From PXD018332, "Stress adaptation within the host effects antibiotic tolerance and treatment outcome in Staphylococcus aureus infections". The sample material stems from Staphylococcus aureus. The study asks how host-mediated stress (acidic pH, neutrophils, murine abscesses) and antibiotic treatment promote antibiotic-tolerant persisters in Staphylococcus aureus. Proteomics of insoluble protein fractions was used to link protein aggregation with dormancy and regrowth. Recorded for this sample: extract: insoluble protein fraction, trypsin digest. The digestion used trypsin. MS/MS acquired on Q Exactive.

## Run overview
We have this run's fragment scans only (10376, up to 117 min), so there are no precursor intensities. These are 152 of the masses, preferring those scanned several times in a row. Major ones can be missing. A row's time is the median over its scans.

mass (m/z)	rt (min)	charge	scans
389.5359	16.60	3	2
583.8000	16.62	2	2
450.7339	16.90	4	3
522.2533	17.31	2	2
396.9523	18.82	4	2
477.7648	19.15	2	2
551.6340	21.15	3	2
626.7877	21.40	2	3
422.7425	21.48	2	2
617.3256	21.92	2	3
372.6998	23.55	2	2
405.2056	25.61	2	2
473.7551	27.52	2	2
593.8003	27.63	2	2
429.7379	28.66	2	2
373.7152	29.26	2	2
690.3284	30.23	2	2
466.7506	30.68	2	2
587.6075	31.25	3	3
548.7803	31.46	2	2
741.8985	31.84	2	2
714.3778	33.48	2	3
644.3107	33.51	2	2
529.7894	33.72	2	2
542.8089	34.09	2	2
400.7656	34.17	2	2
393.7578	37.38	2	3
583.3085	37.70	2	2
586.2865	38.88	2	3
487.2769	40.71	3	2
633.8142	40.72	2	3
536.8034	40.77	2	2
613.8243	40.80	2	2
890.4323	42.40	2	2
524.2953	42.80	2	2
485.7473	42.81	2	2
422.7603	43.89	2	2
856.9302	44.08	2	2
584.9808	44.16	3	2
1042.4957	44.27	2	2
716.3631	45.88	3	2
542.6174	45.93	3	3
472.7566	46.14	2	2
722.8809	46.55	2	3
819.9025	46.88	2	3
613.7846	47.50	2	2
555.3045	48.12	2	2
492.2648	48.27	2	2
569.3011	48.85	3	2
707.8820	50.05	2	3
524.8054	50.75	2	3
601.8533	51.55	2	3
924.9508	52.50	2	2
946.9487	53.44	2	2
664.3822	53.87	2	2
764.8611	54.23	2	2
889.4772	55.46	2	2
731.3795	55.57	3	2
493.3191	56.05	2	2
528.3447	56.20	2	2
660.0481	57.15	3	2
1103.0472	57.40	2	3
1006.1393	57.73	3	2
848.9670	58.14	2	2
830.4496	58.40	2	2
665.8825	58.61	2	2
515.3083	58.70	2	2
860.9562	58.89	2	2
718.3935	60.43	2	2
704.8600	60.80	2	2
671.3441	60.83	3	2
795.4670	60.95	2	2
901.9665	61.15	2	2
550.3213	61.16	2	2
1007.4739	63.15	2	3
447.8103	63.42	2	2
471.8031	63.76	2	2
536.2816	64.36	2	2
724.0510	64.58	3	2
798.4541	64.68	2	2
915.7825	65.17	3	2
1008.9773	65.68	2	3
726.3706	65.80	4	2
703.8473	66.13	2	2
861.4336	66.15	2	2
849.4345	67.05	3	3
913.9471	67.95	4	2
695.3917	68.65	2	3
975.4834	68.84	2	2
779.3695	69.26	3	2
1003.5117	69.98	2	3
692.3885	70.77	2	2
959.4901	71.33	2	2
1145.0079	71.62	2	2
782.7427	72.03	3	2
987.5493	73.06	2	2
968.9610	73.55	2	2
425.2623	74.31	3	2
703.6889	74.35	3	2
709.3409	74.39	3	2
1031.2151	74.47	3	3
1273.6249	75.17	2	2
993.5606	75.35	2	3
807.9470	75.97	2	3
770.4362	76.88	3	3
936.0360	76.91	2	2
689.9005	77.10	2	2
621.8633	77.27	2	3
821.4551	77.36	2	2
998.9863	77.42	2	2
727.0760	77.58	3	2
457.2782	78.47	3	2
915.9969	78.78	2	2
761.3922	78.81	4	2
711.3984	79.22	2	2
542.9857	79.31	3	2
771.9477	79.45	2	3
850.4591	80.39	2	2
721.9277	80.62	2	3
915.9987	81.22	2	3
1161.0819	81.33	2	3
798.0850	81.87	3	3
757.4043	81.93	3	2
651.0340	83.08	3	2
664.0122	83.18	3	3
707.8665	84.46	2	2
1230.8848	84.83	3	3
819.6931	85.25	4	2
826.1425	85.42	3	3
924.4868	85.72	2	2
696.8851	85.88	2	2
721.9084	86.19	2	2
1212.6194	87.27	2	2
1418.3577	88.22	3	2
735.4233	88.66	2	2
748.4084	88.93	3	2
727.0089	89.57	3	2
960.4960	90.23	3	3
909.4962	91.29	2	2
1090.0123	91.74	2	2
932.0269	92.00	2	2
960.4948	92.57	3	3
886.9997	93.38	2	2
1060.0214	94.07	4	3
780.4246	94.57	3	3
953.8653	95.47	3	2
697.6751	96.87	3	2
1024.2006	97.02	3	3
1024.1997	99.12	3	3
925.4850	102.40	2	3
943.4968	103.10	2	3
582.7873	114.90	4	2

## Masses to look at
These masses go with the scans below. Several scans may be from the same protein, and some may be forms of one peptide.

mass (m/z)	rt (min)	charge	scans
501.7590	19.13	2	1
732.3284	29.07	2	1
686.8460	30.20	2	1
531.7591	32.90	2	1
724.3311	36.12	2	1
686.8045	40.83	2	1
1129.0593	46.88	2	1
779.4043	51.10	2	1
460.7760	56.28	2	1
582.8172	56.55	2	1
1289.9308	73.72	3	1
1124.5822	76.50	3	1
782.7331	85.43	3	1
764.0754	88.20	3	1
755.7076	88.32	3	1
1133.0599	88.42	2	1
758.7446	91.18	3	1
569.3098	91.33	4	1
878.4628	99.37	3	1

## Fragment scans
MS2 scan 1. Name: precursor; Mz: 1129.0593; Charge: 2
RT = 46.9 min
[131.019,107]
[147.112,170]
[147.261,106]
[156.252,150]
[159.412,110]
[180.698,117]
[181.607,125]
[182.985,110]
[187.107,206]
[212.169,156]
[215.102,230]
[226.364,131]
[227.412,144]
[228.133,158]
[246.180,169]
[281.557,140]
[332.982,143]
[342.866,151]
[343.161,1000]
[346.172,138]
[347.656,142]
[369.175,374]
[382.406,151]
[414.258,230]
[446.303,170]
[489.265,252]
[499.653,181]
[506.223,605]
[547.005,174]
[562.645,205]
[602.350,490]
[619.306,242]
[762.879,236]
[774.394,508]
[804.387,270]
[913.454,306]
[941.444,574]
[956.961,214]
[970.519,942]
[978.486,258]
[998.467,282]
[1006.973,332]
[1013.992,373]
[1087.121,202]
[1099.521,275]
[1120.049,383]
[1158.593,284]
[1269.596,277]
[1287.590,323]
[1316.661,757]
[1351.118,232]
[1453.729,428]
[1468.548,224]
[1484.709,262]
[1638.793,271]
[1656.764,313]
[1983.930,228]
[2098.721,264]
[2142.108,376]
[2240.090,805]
Potential peptides:
1. DVQYLNAHGTSTPVGDLNEVK, 0.99
Peak labels: 147.112 [y1 +K]; 246.180 [y2 +V]; 489.265 [y4 +NE]; 602.350 [y5 +L]; 774.394 [y7 +GD]; 970.519 [y9 +PV]; 1158.593 [y11 +ST]; 1316.661 [y13 +GT]; 1453.729 [y14 +H]; 762.879 [y15²⁺ +A]; 1638.793 [y16 +N]; 215.102 [b2 +DV]; 343.161 [b3 +Q]; 506.223 [b4 +Y]; 619.306 [b5 +L]; 804.387 [b7 +NA]; 941.444 [b8 +H]; 998.467 [b9 +G]; 1099.521 [b10 +T]; 1287.590 [b12 +ST]; 1269.596 [b12-H2O]; 187.107 [a2]; 913.454 [a8]; 1120.049 [precursor-H2O²⁺]; 228.133 [int(VQ)]; 369.175 [int(PVGD)]

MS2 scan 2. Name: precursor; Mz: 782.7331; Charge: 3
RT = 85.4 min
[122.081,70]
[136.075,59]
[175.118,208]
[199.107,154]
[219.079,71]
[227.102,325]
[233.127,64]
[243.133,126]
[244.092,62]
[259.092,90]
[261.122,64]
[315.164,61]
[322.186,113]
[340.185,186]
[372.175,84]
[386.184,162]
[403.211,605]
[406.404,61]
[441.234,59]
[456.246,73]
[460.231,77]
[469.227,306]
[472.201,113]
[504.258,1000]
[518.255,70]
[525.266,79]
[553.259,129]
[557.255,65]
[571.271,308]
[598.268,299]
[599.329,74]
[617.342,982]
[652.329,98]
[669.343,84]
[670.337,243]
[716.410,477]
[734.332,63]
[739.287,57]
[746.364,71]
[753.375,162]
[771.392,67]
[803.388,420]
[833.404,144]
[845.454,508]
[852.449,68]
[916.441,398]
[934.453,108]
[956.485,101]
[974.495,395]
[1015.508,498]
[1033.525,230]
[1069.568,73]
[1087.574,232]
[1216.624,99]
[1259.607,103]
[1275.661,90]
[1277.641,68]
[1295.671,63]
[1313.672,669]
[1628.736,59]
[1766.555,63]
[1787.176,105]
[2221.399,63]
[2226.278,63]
Potential peptides:
1. VGGELDVYTVPELEEVLTPMR, 0.99
Peak labels: 175.118 [y1 +R]; 403.211 [y3 +PM]; 504.258 [y4 +T]; 617.342 [y5 +L]; 716.410 [y6 +V]; 845.454 [y7 +E]; 974.495 [y8 +E]; 1087.574 [y9 +L]; 1216.624 [y10 +E]; 1313.672 [y11 +P]; 456.246 [b5]; 571.271 [b6 +D]; 670.337 [b7 +V]; 833.404 [b8 +Y]; 934.453 [b9 +T]; 1033.525 [b10 +V]; 1259.607 [b12 +PE]; 386.184 [y3-NH3]; 599.329 [y5-H2O]; 956.485 [y8-H2O]; 1069.568 [y9-H2O]; 1295.671 [y11-H2O]; 553.259 [b6-H2O]; 652.329 [b7-H2O]; 916.441 [b9-H2O]; 1015.508 [b10-H2O]; 199.107 [int(TP)]; 227.102 [int(PE)]; 243.133 [int(EL)]; 244.092 [int(GGE)]; 259.092 [int(EE)]; 340.185 [int(PEL)]; 372.175 [int(ELE)]; 469.227 [int(PELE)]; 598.268 [int(PELEE)]; 136.075 [Imm-Y]

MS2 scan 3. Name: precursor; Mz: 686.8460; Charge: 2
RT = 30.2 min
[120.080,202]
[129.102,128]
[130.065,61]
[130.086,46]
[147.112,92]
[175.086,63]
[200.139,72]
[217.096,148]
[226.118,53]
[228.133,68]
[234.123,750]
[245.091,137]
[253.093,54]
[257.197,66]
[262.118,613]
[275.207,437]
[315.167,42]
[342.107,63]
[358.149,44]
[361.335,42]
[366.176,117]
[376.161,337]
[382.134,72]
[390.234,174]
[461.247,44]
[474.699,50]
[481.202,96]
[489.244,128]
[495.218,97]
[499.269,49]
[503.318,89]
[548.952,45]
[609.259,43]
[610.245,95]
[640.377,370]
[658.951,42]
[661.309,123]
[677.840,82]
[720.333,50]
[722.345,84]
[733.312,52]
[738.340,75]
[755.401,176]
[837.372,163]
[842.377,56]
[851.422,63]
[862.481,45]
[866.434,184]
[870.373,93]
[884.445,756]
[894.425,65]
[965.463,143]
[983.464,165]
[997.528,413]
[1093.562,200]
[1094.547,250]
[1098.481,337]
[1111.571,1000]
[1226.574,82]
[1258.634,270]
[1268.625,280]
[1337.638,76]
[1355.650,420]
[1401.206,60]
Potential peptides:
1. NFNIEDHIDKK, 0.99
Peak labels: 147.112 [y1 +K]; 275.207 [y2 +K]; 390.234 [y3 +D]; 503.318 [y4 +I]; 640.377 [y5 +H]; 755.401 [y6 +D]; 884.445 [y7 +E]; 997.528 [y8 +I]; 499.269 [y8²⁺]; 1111.571 [y9 +N]; 1258.634 [y10 +F]; 262.118 [b2 +NF]; 376.161 [b3 +N]; 489.244 [b4 +I]; 733.312 [b6 +ED]; 870.373 [b7 +H]; 983.464 [b8 +I]; 1098.481 [b9 +D]; 1226.574 [b10 +K]; 129.102 [y1-H2O]; 130.086 [y1-NH3]; 257.197 [y2-H2O]; 866.434 [y7-H2O]; 1093.562 [y9-H2O]; 1094.547 [y9-NH3]; 245.091 [b2-NH3]; 358.149 [b3-H2O]; 234.123 [a2]; 461.247 [a4]; 842.377 [a7]; 677.840 [precursor-H2O²⁺]; 200.139 [int(NI-CO)]; 228.133 [int(NI)]; 253.093 [int(DH)]; 366.176 [int(DHI)]; 382.134 [int(EDH)]; 481.202 [int(DHID)]; 495.218 [int(IEDH)]; 120.080 [Imm-F]

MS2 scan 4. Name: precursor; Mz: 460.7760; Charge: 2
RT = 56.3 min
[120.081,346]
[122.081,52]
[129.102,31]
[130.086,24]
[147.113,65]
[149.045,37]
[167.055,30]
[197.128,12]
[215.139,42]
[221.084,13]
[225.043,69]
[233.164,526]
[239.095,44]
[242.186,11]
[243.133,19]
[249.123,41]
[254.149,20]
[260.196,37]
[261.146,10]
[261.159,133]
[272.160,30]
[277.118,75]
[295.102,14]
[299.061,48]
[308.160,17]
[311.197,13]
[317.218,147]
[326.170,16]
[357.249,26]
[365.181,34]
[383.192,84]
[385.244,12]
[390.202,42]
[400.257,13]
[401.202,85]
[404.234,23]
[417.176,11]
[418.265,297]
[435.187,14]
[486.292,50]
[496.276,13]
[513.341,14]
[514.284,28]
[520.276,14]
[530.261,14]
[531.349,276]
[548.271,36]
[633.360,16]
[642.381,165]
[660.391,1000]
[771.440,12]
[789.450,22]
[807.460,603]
Potential peptides:
1. LFEITGLK, 0.99
Peak labels: 147.113 [y1 +K]; 260.196 [y2 +L]; 317.218 [y3 +G]; 418.265 [y4 +T]; 531.349 [y5 +I]; 660.391 [y6 +E]; 807.460 [y7 +F]; 404.234 [y7²⁺]; 261.159 [b2 +LF]; 390.202 [b3 +E]; 129.102 [y1-H2O]; 130.086 [y1-NH3]; 242.186 [y2-H2O]; 400.257 [y4-H2O]; 513.341 [y5-H2O]; 642.381 [y6-H2O]; 789.450 [y7-H2O]; 233.164 [a2]; 197.128 [int(IT-H2O)]; 215.139 [int(IT)]; 243.133 [int(EI)]; 249.123 [int(FE-CO)]; 254.149 [int(ITG-H2O)]; 272.160 [int(ITG)]; 277.118 [int(FE)]; 385.244 [int(ITGL)]; 401.202 [int(EITG)]; 120.081 [Imm-F]

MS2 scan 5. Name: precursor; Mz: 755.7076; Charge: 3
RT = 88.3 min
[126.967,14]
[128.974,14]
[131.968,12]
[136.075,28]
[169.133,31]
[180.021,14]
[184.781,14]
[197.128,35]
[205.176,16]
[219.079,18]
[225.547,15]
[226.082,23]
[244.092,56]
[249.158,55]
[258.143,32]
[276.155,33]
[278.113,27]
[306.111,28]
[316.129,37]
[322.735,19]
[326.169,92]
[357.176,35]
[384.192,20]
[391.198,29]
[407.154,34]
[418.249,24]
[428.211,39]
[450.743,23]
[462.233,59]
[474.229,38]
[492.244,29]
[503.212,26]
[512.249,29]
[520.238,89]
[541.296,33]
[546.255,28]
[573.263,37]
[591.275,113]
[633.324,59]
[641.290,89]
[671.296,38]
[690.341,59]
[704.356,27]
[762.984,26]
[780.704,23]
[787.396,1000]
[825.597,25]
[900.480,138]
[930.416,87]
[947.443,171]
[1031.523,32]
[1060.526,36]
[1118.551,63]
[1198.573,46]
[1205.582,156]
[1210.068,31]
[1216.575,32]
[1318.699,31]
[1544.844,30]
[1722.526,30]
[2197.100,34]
Potential peptides:
1. IYNEIANEISSMIPVEWEK, 0.95
Peak labels: 276.155 [y2 +EK]; 462.233 [y3 +W]; 591.275 [y4 +E]; 690.341 [y5 +V]; 787.396 [y6 +P]; 900.480 [y7 +I]; 450.743 [y7²⁺]; 1031.523 [y8 +M]; 1118.551 [y9 +S]; 1205.582 [y10 +S]; 391.198 [b3 +IYN]; 520.238 [b4 +E]; 633.324 [b5 +I]; 704.356 [b6 +A]; 947.443 [b8 +NE]; 1060.526 [b9 +I]; 258.143 [y2-H2O]; 573.263 [y4-H2O]; 503.212 [b4-NH3]; 930.416 [b8-NH3]; 1216.575 [b11-H2O]; 249.158 [a2]; 492.244 [a4]; 169.133 [int(PV-CO)]; 197.128 [int(PV)]; 219.079 [int(SM)]; 226.082 [int(NE-H2O)]; 244.092 [int(NE)]; 278.113 [int(YN)]; 306.111 [int(SSM)]; 316.129 [int(EW)]; 326.169 [int(PVE)]; 357.176 [int(NEI)]; 407.154 [int(YNE)]; 428.211 [int(NEIA)]; 512.249 [int(PVEW)]; 641.290 [int(PVEWE)]; 136.075 [Imm-Y]

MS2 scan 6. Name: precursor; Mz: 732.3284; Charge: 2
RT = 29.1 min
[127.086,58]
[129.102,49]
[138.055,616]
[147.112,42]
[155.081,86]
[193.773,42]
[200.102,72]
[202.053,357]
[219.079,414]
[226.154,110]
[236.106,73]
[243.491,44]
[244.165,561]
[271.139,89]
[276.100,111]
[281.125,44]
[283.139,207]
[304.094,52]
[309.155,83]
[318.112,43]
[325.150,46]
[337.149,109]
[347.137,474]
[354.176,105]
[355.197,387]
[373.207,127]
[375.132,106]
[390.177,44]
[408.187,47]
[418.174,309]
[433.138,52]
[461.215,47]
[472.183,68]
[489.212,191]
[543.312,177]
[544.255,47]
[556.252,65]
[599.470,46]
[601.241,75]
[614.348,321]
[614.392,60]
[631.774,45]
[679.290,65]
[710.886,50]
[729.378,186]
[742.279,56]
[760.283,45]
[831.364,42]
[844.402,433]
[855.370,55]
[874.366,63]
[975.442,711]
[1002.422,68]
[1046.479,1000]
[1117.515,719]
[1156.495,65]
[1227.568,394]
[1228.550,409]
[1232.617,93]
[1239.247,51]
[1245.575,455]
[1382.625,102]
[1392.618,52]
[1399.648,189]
Potential peptides:
1. AM[+15.9949]QAAMDDAGIEPK, 0.99
Peak labels: 147.112 [y1 +K]; 244.165 [y2 +P]; 373.207 [y3 +E]; 543.312 [y5 +GI]; 614.348 [y6 +A]; 729.378 [y7 +D]; 844.402 [y8 +D]; 975.442 [y9 +M]; 1046.479 [y10 +A]; 1117.515 [y11 +A]; 1245.575 [y12 +Q]; 1392.618 [y13 +M[+15.9949]]; 219.079 [b2 +AM[+15.9949]]; 347.137 [b3 +Q]; 418.174 [b4 +A]; 489.212 [b5 +A]; 129.102 [y1-H2O]; 226.154 [y2-H2O]; 355.197 [y3-H2O]; 1227.568 [y12-H2O]; 1228.550 [y12-NH3]; 155.081 [b2-CH4SO]; 283.139 [b3-CH4SO]; 354.176 [b4-CH4SO]; 472.183 [b5-NH3]; 556.252 [b6-CH4SO]; 1156.495 [b12-CH4SO]; 390.177 [a4]; 461.215 [a5]; 200.102 [int(QA)]; 271.139 [int(QAA)]; 276.100 [int(M[+15.9949]Q)]; 318.112 [int(AMD)]; 433.138 [int(AMDD)]

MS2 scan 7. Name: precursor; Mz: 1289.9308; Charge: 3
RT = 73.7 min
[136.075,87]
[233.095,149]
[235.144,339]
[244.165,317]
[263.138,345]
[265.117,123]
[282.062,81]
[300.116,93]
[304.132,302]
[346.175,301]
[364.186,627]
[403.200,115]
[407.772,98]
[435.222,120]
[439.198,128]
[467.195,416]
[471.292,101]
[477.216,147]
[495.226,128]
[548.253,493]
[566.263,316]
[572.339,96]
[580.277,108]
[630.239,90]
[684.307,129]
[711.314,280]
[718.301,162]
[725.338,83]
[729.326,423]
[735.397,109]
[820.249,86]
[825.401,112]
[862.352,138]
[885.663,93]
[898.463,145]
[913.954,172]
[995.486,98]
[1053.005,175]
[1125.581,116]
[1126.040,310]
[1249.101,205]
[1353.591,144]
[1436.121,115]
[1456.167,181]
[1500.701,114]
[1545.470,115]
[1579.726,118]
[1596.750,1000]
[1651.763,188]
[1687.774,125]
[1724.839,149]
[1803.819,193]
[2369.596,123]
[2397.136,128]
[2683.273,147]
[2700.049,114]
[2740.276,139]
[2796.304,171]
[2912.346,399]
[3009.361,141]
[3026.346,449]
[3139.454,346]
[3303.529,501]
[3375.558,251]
Potential peptides:
1. VYTMAYIDDGGGEVFFNYTKPGSDDLNYYTNIPK, 0.99
Peak labels: 244.165 [y2 +PK]; 471.292 [y4 +NI]; 572.339 [y5 +T]; 735.397 [y6 +Y]; 898.463 [y7 +Y]; 1125.581 [y9 +LN]; 1596.750 [y14]; 1724.839 [y15 +K]; 2397.136 [y20]; 2796.304 [y25]; 1456.167 [y26²⁺ +D]; 3026.346 [y27 +D]; 3139.454 [y28 +I]; 1651.763 [y29²⁺ +Y]; 263.138 [b2 +VY]; 364.186 [b3 +T]; 495.226 [b4 +M]; 566.263 [b5 +A]; 729.326 [b6 +Y]; 995.486 [y8-NH3]; 1579.726 [y14-NH3]; 346.175 [b3-H2O]; 477.216 [b4-H2O]; 548.253 [b5-H2O]; 711.314 [b6-H2O]; 235.144 [a2]; 233.095 [int(TM)]; 265.117 [int(YT)]; 304.132 [int(TMA)]; 467.195 [int(YTMA)]; 136.075 [Imm-Y]

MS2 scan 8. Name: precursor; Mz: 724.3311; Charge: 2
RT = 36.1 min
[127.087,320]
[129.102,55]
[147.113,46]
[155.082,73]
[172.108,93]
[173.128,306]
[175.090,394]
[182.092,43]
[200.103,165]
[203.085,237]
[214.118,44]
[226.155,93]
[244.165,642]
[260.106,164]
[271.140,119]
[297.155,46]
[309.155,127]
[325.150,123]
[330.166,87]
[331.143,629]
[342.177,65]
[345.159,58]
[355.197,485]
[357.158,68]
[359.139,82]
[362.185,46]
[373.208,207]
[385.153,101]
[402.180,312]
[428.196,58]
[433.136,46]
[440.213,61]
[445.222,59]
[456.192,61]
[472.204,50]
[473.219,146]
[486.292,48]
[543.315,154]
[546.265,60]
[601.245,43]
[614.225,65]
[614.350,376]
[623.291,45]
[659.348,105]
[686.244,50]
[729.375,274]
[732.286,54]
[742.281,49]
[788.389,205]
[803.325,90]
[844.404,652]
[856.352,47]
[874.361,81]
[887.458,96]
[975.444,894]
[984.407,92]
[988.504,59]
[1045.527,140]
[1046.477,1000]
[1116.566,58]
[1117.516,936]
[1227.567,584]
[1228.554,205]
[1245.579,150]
Relative to scan 6, this peptide measures about 15.99 Da lighter. Recurring here: that scan's y5, y6, y7, y8, y9, y10, y11 and y12. Shifted by that mass: scan 6's b2 to 203.085, b3 to 331.143, b4 to 402.180, b5 to 473.219.
Potential peptides:
1. AMQAAMDDAGIEPK, 0.99
Peak labels: 147.113 [y1 +K]; 244.165 [y2 +P]; 373.208 [y3 +E]; 486.292 [y4 +I]; 543.315 [y5 +G]; 614.350 [y6 +A]; 729.375 [y7 +D]; 844.404 [y8 +D]; 975.444 [y9 +M]; 1046.477 [y10 +A]; 1117.516 [y11 +A]; 1245.579 [y12 +Q]; 623.291 [y12²⁺]; 203.085 [b2 +AM]; 331.143 [b3 +Q]; 402.180 [b4 +A]; 473.219 [b5 +A]; 129.102 [y1-H2O]; 226.155 [y2-H2O]; 355.197 [y3-H2O]; 1227.567 [y12-H2O]; 1228.554 [y12-NH3]; 385.153 [b4-NH3]; 456.192 [b5-NH3]; 175.090 [a2]; 445.222 [a5]; 172.108 [int(QA-CO)]; 200.103 [int(QA)]; 260.106 [int(MQ)]; 271.140 [int(QAA)]; 433.136 [int(AMDD)]
Probable co-eluting peptide: SIEAGTVEINEAGR [z=2] - 330.166 [b3]; 546.265 [y5]; 659.348 [y6]; 788.389 [y7]; 887.458 [y8]; 988.504 [y9]; 1045.527 [y10]; 1116.566 [y11]

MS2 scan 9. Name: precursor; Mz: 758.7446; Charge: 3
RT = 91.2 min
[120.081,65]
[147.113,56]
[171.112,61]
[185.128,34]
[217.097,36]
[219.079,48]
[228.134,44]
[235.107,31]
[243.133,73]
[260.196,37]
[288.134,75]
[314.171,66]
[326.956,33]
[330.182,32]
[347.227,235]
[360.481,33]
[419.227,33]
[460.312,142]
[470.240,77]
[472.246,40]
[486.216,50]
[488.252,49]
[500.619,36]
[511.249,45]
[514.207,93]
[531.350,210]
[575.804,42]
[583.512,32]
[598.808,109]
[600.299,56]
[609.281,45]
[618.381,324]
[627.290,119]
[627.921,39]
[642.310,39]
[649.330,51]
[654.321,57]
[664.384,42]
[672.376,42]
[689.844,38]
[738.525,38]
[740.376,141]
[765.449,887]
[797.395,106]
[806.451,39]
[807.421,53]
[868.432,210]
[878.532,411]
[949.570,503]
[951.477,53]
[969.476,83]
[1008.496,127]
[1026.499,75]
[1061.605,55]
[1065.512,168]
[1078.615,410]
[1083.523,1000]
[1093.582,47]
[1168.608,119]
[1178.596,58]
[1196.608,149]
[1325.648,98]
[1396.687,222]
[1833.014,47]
Potential peptides:
1. SMTGHLLGATGGIEAIFSALSIK, 0.99
Peak labels: 147.113 [y1 +K]; 260.196 [y2 +I]; 347.227 [y3 +S]; 460.312 [y4 +L]; 531.350 [y5 +A]; 618.381 [y6 +S]; 765.449 [y7 +F]; 878.532 [y8 +I]; 949.570 [y9 +A]; 1078.615 [y10 +E]; 219.079 [b2 +SM]; 514.207 [b5 +TGH]; 627.290 [b6 +L]; 740.376 [b7 +L]; 797.395 [b8 +G]; 868.432 [b9 +A]; 969.476 [b10 +T]; 1026.499 [b11 +G]; 1083.523 [b12 +G]; 1196.608 [b13 +I]; 598.808 [b13²⁺]; 1325.648 [b14 +E]; 1396.687 [b15 +A]; 609.281 [b6-H2O]; 951.477 [b10-H2O]; 1008.496 [b11-H2O]; 1065.512 [b12-H2O]; 1178.596 [b13-H2O]; 654.321 [b14-H2O²⁺]; 689.844 [b15-H2O²⁺]; 486.216 [a5]; 1168.608 [a13]; 171.112 [int(LG)]; 185.128 [int(AI)]; 217.097 [int(FS-H2O)]; 228.134 [int(GGI)]; 235.107 [int(FS)]; 243.133 [int(IE)]; 314.171 [int(IEA)]; 419.227 [int(AIFS)]; 120.081 [Imm-F]

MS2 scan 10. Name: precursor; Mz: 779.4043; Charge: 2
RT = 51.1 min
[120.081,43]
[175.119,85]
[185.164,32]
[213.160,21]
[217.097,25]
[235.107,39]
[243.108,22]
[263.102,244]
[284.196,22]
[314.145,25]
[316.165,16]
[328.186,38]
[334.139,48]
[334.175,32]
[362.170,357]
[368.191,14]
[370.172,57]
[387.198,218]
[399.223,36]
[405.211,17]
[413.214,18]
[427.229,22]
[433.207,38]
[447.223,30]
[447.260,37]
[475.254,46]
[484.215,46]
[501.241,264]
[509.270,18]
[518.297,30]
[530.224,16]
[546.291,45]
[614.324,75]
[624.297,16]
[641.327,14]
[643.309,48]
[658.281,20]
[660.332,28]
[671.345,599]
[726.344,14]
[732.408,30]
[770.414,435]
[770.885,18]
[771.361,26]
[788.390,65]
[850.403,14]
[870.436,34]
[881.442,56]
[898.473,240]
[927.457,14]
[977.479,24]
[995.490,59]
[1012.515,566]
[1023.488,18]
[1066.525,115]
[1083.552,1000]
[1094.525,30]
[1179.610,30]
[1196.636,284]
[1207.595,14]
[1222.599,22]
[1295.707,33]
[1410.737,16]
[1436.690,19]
Potential peptides:
1. FDVIANQVGINPDR, 0.99
Peak labels: 175.119 [y1 +R]; 387.198 [y3 +PD]; 501.241 [y4 +N]; 614.324 [y5 +I]; 671.345 [y6 +G]; 770.414 [y7 +V]; 898.473 [y8 +Q]; 1012.515 [y9 +N]; 1083.552 [y10 +A]; 1196.636 [y11 +I]; 1295.707 [y12 +V]; 1410.737 [y13 +D]; 263.102 [b2 +FD]; 362.170 [b3 +V]; 475.254 [b4 +I]; 546.291 [b5 +A]; 660.332 [b6 +N]; 788.390 [b7 +Q]; 370.172 [y3-NH3]; 484.215 [y4-NH3]; 881.442 [y8-NH3]; 995.490 [y9-NH3]; 1066.525 [y10-NH3]; 1179.610 [y11-NH3]; 643.309 [b6-NH3]; 771.361 [b7-NH3]; 870.436 [b8-NH3]; 927.457 [b9-NH3]; 235.107 [a2]; 334.175 [a3]; 447.260 [a4]; 518.297 [a5]; 770.885 [precursor-NH3²⁺]; 185.164 [int(VI-CO)]; 213.160 [int(VI)]; 243.108 [int(NQ)]; 284.196 [int(VIA)]; 314.145 [int(ANQ)]; 328.186 [int(DVI)]; 399.223 [int(DVIA)]; 413.214 [int(ANQV)]; 427.229 [int(IANQ)]; 120.081 [Imm-F]

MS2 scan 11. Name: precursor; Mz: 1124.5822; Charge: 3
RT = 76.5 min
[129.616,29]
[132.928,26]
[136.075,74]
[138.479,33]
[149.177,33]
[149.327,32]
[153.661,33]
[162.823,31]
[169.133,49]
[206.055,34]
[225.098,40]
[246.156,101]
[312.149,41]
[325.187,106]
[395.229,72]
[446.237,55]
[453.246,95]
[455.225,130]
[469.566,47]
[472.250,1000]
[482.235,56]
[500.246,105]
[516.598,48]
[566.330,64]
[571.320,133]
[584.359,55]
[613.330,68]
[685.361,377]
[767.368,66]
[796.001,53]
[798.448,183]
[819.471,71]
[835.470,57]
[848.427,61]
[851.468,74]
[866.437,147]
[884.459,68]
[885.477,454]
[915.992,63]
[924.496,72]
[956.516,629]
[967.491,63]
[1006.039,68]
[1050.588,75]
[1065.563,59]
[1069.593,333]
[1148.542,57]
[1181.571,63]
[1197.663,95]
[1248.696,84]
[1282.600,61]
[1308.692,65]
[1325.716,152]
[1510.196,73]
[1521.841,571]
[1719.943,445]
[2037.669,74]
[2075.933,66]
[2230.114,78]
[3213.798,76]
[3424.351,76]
Potential peptides:
1. ANSNLLNGVTVDYYGAPTPVQQLASINVPEAR, 0.99
Peak labels: 246.156 [y2 +AR]; 472.250 [y4 +PE]; 571.320 [y5 +V]; 685.361 [y6 +N]; 798.448 [y7 +I]; 885.477 [y8 +S]; 956.516 [y9 +A]; 1069.593 [y10 +L]; 1197.663 [y11 +Q]; 1325.716 [y12 +Q]; 1521.841 [y14 +PV]; 1719.943 [y16 +PT]; 924.496 [y18²⁺ +GA]; 1006.039 [y19²⁺ +Y]; 500.246 [b5]; 613.330 [b6 +L]; 455.225 [y4-NH3]; 1308.692 [y12-NH3]; 851.468 [y16-H2O²⁺]; 915.992 [y18-NH3²⁺]; 482.235 [b5-H2O]; 767.368 [b8-NH3]; 866.437 [b9-NH3]; 967.491 [b10-NH3]; 1065.563 [b11-H2O]; 1181.571 [b12-NH3]; 325.187 [int(PVQ)]; 395.229 [int(PTPV)]; 453.246 [int(PVQQ)]; 566.330 [int(PVQQL)]; 136.075 [Imm-Y]

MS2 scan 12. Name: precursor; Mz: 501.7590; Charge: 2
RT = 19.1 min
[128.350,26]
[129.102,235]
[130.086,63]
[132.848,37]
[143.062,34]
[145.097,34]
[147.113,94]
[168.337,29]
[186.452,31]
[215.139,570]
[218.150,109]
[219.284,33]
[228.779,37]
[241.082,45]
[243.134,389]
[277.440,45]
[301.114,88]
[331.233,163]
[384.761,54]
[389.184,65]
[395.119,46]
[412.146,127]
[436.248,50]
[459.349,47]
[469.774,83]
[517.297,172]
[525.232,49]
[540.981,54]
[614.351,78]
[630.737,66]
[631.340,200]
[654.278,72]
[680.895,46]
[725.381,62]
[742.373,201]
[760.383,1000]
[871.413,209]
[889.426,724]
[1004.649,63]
Potential peptides:
1. IEENGELAK, 0.99
Peak labels: 147.113 [y1 +K]; 218.150 [y2 +A]; 331.233 [y3 +L]; 517.297 [y5 +GE]; 631.340 [y6 +N]; 760.383 [y7 +E]; 889.426 [y8 +E]; 243.134 [b2 +IE]; 129.102 [y1-H2O]; 130.086 [y1-NH3]; 742.373 [y7-H2O]; 871.413 [y8-H2O]; 525.232 [b5-H2O]; 654.278 [b6-H2O]; 215.139 [a2]; 301.114 [int(ENG)]

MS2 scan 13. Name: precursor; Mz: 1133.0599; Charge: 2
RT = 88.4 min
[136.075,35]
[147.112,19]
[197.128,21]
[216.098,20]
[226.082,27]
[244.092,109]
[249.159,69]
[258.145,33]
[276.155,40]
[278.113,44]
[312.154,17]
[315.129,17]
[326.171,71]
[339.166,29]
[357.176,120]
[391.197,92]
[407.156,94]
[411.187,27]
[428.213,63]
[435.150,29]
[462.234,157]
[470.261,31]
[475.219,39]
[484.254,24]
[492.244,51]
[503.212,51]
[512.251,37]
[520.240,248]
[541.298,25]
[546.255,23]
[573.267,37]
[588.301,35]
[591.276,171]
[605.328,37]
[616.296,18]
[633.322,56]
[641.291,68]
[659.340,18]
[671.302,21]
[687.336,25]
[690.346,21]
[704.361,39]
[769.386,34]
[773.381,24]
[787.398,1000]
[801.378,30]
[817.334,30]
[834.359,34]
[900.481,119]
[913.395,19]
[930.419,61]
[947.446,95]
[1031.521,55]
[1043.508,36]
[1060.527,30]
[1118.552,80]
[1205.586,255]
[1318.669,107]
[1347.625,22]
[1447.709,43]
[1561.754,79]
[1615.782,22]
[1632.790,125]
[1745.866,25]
The same neutral mass as scan 5, in a different charge state and at about the same time. The peaks in common include scan 5's y3, y4, y5, y6, y7, y8, y9 and y10.
Potential peptides:
1. IYNEIANEISSMIPVEWEK, 0.95
Peak labels: 147.112 [y1 +K]; 276.155 [y2 +E]; 462.234 [y3 +W]; 591.276 [y4 +E]; 690.346 [y5 +V]; 787.398 [y6 +P]; 900.481 [y7 +I]; 1031.521 [y8 +M]; 1118.552 [y9 +S]; 1205.586 [y10 +S]; 1318.669 [y11 +I]; 1447.709 [y12 +E]; 1561.754 [y13 +N]; 1632.790 [y14 +A]; 1745.866 [y15 +I]; 391.197 [b3 +IYN]; 520.240 [b4 +E]; 633.322 [b5 +I]; 704.361 [b6 +A]; 947.446 [b8 +NE]; 1060.527 [b9 +I]; 258.145 [y2-H2O]; 573.267 [y4-H2O]; 769.386 [y6-H2O]; 503.212 [b4-NH3]; 616.296 [b5-NH3]; 687.336 [b6-NH3]; 801.378 [b7-NH3]; 930.419 [b8-NH3]; 1043.508 [b9-NH3]; 1347.625 [b12-H2O]; 249.159 [a2]; 492.244 [a4]; 605.328 [a5]; 197.128 [int(PV)]; 216.098 [int(NE-CO)]; 226.082 [int(NE-H2O)]; 244.092 [int(NE)]; 278.113 [int(YN)]; 315.129 [int(ANE)]; 326.171 [int(PVE)]; 339.166 [int(NEI-H2O)]; 357.176 [int(NEI)]; 407.156 [int(YNE)]; 428.213 [int(NEIA)]; 512.251 [int(PVEW)]; 641.291 [int(PVEWE)]; 136.075 [Imm-Y]

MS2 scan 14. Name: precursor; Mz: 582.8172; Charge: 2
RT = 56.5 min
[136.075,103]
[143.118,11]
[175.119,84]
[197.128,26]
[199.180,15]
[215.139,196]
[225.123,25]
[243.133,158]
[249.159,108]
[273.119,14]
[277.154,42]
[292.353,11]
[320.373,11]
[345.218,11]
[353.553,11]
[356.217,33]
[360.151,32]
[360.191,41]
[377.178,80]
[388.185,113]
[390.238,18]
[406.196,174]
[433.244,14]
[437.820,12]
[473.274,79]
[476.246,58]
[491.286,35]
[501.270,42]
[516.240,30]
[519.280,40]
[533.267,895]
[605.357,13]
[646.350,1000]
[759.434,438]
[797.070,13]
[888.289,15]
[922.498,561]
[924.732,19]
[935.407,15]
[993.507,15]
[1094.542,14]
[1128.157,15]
Potential peptides:
1. ELYILGVSDR, 0.99
Peak labels: 175.119 [y1 +R]; 377.178 [y3 +SD]; 476.246 [y4 +V]; 533.267 [y5 +G]; 646.350 [y6 +L]; 759.434 [y7 +I]; 922.498 [y8 +Y]; 243.133 [b2 +EL]; 406.196 [b3 +Y]; 519.280 [b4 +I]; 273.119 [y2-NH3]; 360.151 [y3-NH3]; 516.240 [y5-NH3]; 225.123 [b2-H2O]; 388.185 [b3-H2O]; 501.270 [b4-H2O]; 215.139 [a2]; 491.286 [a4]; 249.159 [int(LY-CO)]; 277.154 [int(LY)]; 390.238 [int(LYI)]; 136.075 [Imm-Y]

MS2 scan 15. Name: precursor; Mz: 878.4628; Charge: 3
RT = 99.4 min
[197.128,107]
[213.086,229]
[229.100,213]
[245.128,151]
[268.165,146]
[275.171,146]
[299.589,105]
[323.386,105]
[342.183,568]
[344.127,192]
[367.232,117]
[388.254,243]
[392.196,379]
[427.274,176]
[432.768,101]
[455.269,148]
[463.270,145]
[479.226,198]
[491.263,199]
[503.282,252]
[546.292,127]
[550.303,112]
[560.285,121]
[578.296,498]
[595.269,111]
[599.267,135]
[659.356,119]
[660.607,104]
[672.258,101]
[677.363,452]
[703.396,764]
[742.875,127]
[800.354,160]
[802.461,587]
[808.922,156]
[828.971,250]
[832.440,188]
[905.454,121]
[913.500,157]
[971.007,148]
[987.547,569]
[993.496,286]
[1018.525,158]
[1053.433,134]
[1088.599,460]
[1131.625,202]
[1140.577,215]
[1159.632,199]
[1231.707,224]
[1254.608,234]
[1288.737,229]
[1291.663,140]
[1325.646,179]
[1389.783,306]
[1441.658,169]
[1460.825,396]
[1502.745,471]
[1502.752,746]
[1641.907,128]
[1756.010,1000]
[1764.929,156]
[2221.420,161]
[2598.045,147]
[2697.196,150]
Potential peptides:
1. VSPFFVPMLIPDMATGQVSIDLGAK, 0.99
Peak labels: 275.171 [y3 +GAK]; 388.254 [y4 +L]; 503.282 [y5 +D]; 703.396 [y7 +SI]; 802.461 [y8 +V]; 987.547 [y10 +GQ]; 1088.599 [y11 +T]; 1159.632 [y12 +A]; 1502.752 [y15 +PDM]; 578.296 [b5]; 677.363 [b6 +V]; 905.454 [b8 +PM]; 1131.625 [b10 +LI]; 913.500 [y9-NH3]; 742.875 [y15-H2O²⁺]; 560.285 [b5-H2O]; 659.356 [b6-H2O]; 550.303 [a5]; 342.183 [int(PML)]; 344.127 [int(PDM)]; 392.196 [int(PFF)]; 455.269 [int(PMLI)]; 479.226 [int(SPFF)]; 491.263 [int(PFFV)]
Probable co-eluting peptide: VPVATGSLTELTVVLEK [z=2] - 197.128 [b2]; 367.232 [b4]; 1231.707 [y11]; 1288.737 [y12]; 1389.783 [y13]; 1460.825 [y14]

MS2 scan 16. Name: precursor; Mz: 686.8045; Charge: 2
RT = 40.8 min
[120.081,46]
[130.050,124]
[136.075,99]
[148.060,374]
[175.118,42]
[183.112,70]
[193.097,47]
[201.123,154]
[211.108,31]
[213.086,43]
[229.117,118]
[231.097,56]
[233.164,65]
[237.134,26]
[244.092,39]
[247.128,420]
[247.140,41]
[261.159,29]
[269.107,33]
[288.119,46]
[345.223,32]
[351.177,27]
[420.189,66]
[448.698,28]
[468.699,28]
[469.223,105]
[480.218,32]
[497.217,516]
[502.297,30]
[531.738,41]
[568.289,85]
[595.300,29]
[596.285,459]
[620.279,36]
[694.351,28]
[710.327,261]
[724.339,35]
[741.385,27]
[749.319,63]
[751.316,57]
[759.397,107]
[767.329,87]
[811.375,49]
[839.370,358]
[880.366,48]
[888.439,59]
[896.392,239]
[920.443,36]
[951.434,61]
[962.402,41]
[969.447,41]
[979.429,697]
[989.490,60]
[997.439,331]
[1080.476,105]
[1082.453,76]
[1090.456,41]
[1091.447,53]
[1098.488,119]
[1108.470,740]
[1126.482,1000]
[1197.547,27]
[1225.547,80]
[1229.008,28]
Potential peptides:
1. DLMHVNEGTEVE, 0.99
Peak labels: 148.060 [y1 +E]; 247.128 [y2 +V]; 229.117 [b2 +DL]; 497.217 [b4 +MH]; 596.285 [b5 +V]; 710.327 [b6 +N]; 839.370 [b7 +E]; 420.189 [b7²⁺]; 896.392 [b8 +G]; 448.698 [b8²⁺]; 997.439 [b9 +T]; 1126.482 [b10 +E]; 1225.547 [b11 +V]; 130.050 [y1-H2O]; 211.108 [b2-H2O]; 979.429 [b9-H2O]; 1108.470 [b10-H2O]; 201.123 [a2]; 469.223 [a4]; 568.289 [a5]; 811.375 [a7]; 969.447 [a9]; 1098.488 [a10]; 1197.547 [a11]; 213.086 [int(TE-H2O)]; 231.097 [int(TE)]; 237.134 [int(HV)]; 244.092 [int(NE)]; 269.107 [int(MH)]; 288.119 [int(EGT)]; 351.177 [int(HVN)]; 480.218 [int(HVNE)]

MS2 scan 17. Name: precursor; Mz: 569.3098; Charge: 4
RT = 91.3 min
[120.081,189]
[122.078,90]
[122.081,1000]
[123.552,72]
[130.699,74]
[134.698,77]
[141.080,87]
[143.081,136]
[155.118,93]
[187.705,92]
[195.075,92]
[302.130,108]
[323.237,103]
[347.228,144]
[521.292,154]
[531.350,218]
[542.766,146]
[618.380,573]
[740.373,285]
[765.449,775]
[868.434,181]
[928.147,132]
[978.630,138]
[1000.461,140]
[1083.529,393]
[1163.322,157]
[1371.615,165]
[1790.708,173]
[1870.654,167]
Same neutral mass as scan 9, at another charge and at about the same time. The peaks in common include scan 9's b7, b9, b12, y3, y5, y6 and y7.
Potential peptides:
1. SMTGHLLGATGGIEAIFSALSIK, 0.90
Peak labels: 347.228 [y3 +SIK]; 531.350 [y5 +AL]; 618.380 [y6 +S]; 765.449 [y7 +F]; 740.373 [b7]; 868.434 [b9 +GA]; 1083.529 [b12 +TGG]; 120.081 [Imm-F]

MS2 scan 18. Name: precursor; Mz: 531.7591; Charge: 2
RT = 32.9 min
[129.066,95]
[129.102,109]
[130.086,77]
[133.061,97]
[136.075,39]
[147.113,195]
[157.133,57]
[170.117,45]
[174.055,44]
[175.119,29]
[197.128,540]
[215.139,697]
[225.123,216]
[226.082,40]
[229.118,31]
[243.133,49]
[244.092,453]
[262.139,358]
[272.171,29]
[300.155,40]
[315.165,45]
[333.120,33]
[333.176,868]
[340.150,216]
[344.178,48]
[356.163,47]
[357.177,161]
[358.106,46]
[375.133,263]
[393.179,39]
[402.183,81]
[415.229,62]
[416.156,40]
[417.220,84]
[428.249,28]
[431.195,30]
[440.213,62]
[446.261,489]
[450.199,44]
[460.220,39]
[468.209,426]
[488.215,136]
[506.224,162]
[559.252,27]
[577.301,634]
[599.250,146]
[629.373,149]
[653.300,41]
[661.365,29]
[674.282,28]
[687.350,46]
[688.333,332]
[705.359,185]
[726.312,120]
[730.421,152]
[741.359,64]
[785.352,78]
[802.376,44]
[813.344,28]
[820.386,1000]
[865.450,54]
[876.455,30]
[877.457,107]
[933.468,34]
Potential peptides:
1. EIDQMIADK, 0.99
Peak labels: 147.113 [y1 +K]; 262.139 [y2 +D]; 333.176 [y3 +A]; 446.261 [y4 +I]; 577.301 [y5 +M]; 705.359 [y6 +Q]; 820.386 [y7 +D]; 933.468 [y8 +I]; 243.133 [b2 +EI]; 129.102 [y1-H2O]; 130.086 [y1-NH3]; 315.165 [y3-H2O]; 428.249 [y4-H2O]; 687.350 [y6-H2O]; 688.333 [y6-NH3]; 344.178 [y6-H2O²⁺]; 802.376 [y7-H2O]; 402.183 [y7-NH3²⁺]; 225.123 [b2-H2O]; 340.150 [b3-H2O]; 468.209 [b4-H2O]; 599.250 [b5-H2O]; 215.139 [a2]; 229.118 [int(ID)]; 244.092 [int(DQ)]; 300.155 [int(IAD)]; 357.177 [int(IDQ)]; 375.133 [int(DQM)]; 431.195 [int(MIAD)]; 488.215 [int(IDQM)]

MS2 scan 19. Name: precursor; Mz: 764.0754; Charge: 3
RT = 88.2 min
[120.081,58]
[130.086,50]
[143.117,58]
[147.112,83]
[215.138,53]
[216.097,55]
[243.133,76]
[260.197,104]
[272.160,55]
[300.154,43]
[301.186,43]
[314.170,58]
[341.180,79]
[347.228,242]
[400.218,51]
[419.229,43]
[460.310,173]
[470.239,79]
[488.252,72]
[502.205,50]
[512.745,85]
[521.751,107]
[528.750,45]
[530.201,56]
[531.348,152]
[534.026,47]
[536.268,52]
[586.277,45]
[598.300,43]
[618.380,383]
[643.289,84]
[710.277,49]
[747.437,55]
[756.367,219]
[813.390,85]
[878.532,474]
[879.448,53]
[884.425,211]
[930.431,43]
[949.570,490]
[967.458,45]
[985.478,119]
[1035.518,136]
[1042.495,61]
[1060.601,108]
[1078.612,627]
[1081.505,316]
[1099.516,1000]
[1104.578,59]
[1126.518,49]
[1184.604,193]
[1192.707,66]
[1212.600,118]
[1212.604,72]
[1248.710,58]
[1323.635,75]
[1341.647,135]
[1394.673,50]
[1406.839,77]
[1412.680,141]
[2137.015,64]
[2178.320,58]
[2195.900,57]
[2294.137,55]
Relative to scan 9, the neutral mass is about 15.99 Da heavier. Shared peaks include scan 9's y2, y3, y4, y5, y6, y8, y9 and y10. Moved by the same mass: scan 9's b5 to 530.201, b6 to 643.289, b7 to 756.367, b8 to 813.390, b9 to 884.425.
Potential peptides:
1. SM[+15.9949]TGHLLGATGGIEAIFSALSIK, 0.98
Peak labels: 147.112 [y1 +K]; 260.197 [y2 +I]; 347.228 [y3 +S]; 460.310 [y4 +L]; 531.348 [y5 +A]; 618.380 [y6 +S]; 878.532 [y8 +IF]; 949.570 [y9 +A]; 1078.612 [y10 +E]; 1248.710 [y12 +GI]; 530.201 [b5]; 643.289 [b6 +L]; 756.367 [b7 +L]; 813.390 [b8 +G]; 884.425 [b9 +A]; 985.478 [b10 +T]; 1042.495 [b11 +G]; 521.751 [b11²⁺]; 1099.516 [b12 +G]; 1212.604 [b13 +I]; 1341.647 [b14 +E]; 1412.680 [b15 +A]; 130.086 [y1-NH3]; 747.437 [y7-H2O]; 1060.601 [y10-H2O]; 967.458 [b10-H2O]; 512.745 [b11-H2O²⁺]; 1035.518 [b12-CH4SO]; 1081.505 [b12-H2O]; 1323.635 [b14-H2O]; 1394.673 [b15-H2O]; 502.205 [a5]; 1184.604 [a13]; 215.138 [int(IE-CO)]; 216.097 [int(TGG)]; 243.133 [int(IE)]; 272.160 [int(SAL)]; 300.154 [int(GIE)]; 314.170 [int(IEA)]; 419.229 [int(AIFS)]; 120.081 [Imm-F]

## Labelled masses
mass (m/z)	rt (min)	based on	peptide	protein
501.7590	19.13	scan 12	IEENGELAK	Cysteine ABC transporter, substrate-binding protein (A0AAE8P9K4)
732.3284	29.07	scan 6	AM[+15.9949]QAAMDDAGIEPK	fabF
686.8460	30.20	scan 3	NFNIEDHIDKK	fabF
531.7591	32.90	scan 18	EIDQMIADK	frr
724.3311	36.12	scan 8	AMQAAMDDAGIEPK	fabF
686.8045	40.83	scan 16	DLMHVNEGTEVE	rsbV
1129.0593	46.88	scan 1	DVQYLNAHGTSTPVGDLNEVK	fabF
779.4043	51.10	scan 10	FDVIANQVGINPDR	Cysteine ABC transporter, substrate-binding protein (A0AAE8P9K4)
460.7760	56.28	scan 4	LFEITGLK	rsbV
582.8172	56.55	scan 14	ELYILGVSDR	rsbV
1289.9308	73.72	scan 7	VYTMAYIDDGGGEVFFNYTKPGSDDLNYYTNIPK	Cytosolic protein (A0A2C9TLF3)
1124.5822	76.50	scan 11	ANSNLLNGVTVDYYGAPTPVQQLASINVPEAR	frr
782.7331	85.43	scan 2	VGGELDVYTVPELEEVLTPMR	rsbV
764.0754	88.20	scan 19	SM[+15.9949]TGHLLGATGGIEAIFSALSIK	fabF
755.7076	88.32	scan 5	IYNEIANEISSMIPVEWEK	Cytosolic protein (A0A2C9TLF3)
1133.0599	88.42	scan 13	IYNEIANEISSMIPVEWEK	Cytosolic protein (A0A2C9TLF3)
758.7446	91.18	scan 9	SMTGHLLGATGGIEAIFSALSIK	fabF
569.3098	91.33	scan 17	SMTGHLLGATGGIEAIFSALSIK	fabF
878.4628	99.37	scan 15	VSPFFVPMLIPDMATGQVSIDLGAK	fabF

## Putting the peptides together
- Scans 1, 3, 6, 8, 9, 15, 17 and 19: 5 peptides of 3-oxoacyl-[acyl-carrier-protein] synthase 2 (fabF, Q5TKS0). These scans cover residues 50-60, 124-148, 276-310 and 330-352 of its 403 residues.
- Scans 2, 4, 14 and 16: 4 peptides of Anti-sigma-B factor antagonist (rsbV, P66837). These scans cover residues 18-38, 76-85 and 89-108 of its 108 residues.
- Scans 5, 7 and 13: 2 peptides of Cytosolic protein (ACR79_05930, A0A2C9TLF3). These scans cover residues 10-62 of its 163 residues.
- Scans 10 and 12: 2 peptides of Cysteine ABC transporter, substrate-binding protein (E1948_02165, A0AAE8P9K4). These scans cover residues 93-106 and 237-245 of its 259 residues.
- Scans 11 and 18: 2 peptides of Ribosome-recycling factor (frr, P68786). These scans cover residues 31-62 and 169-177 of its 184 residues.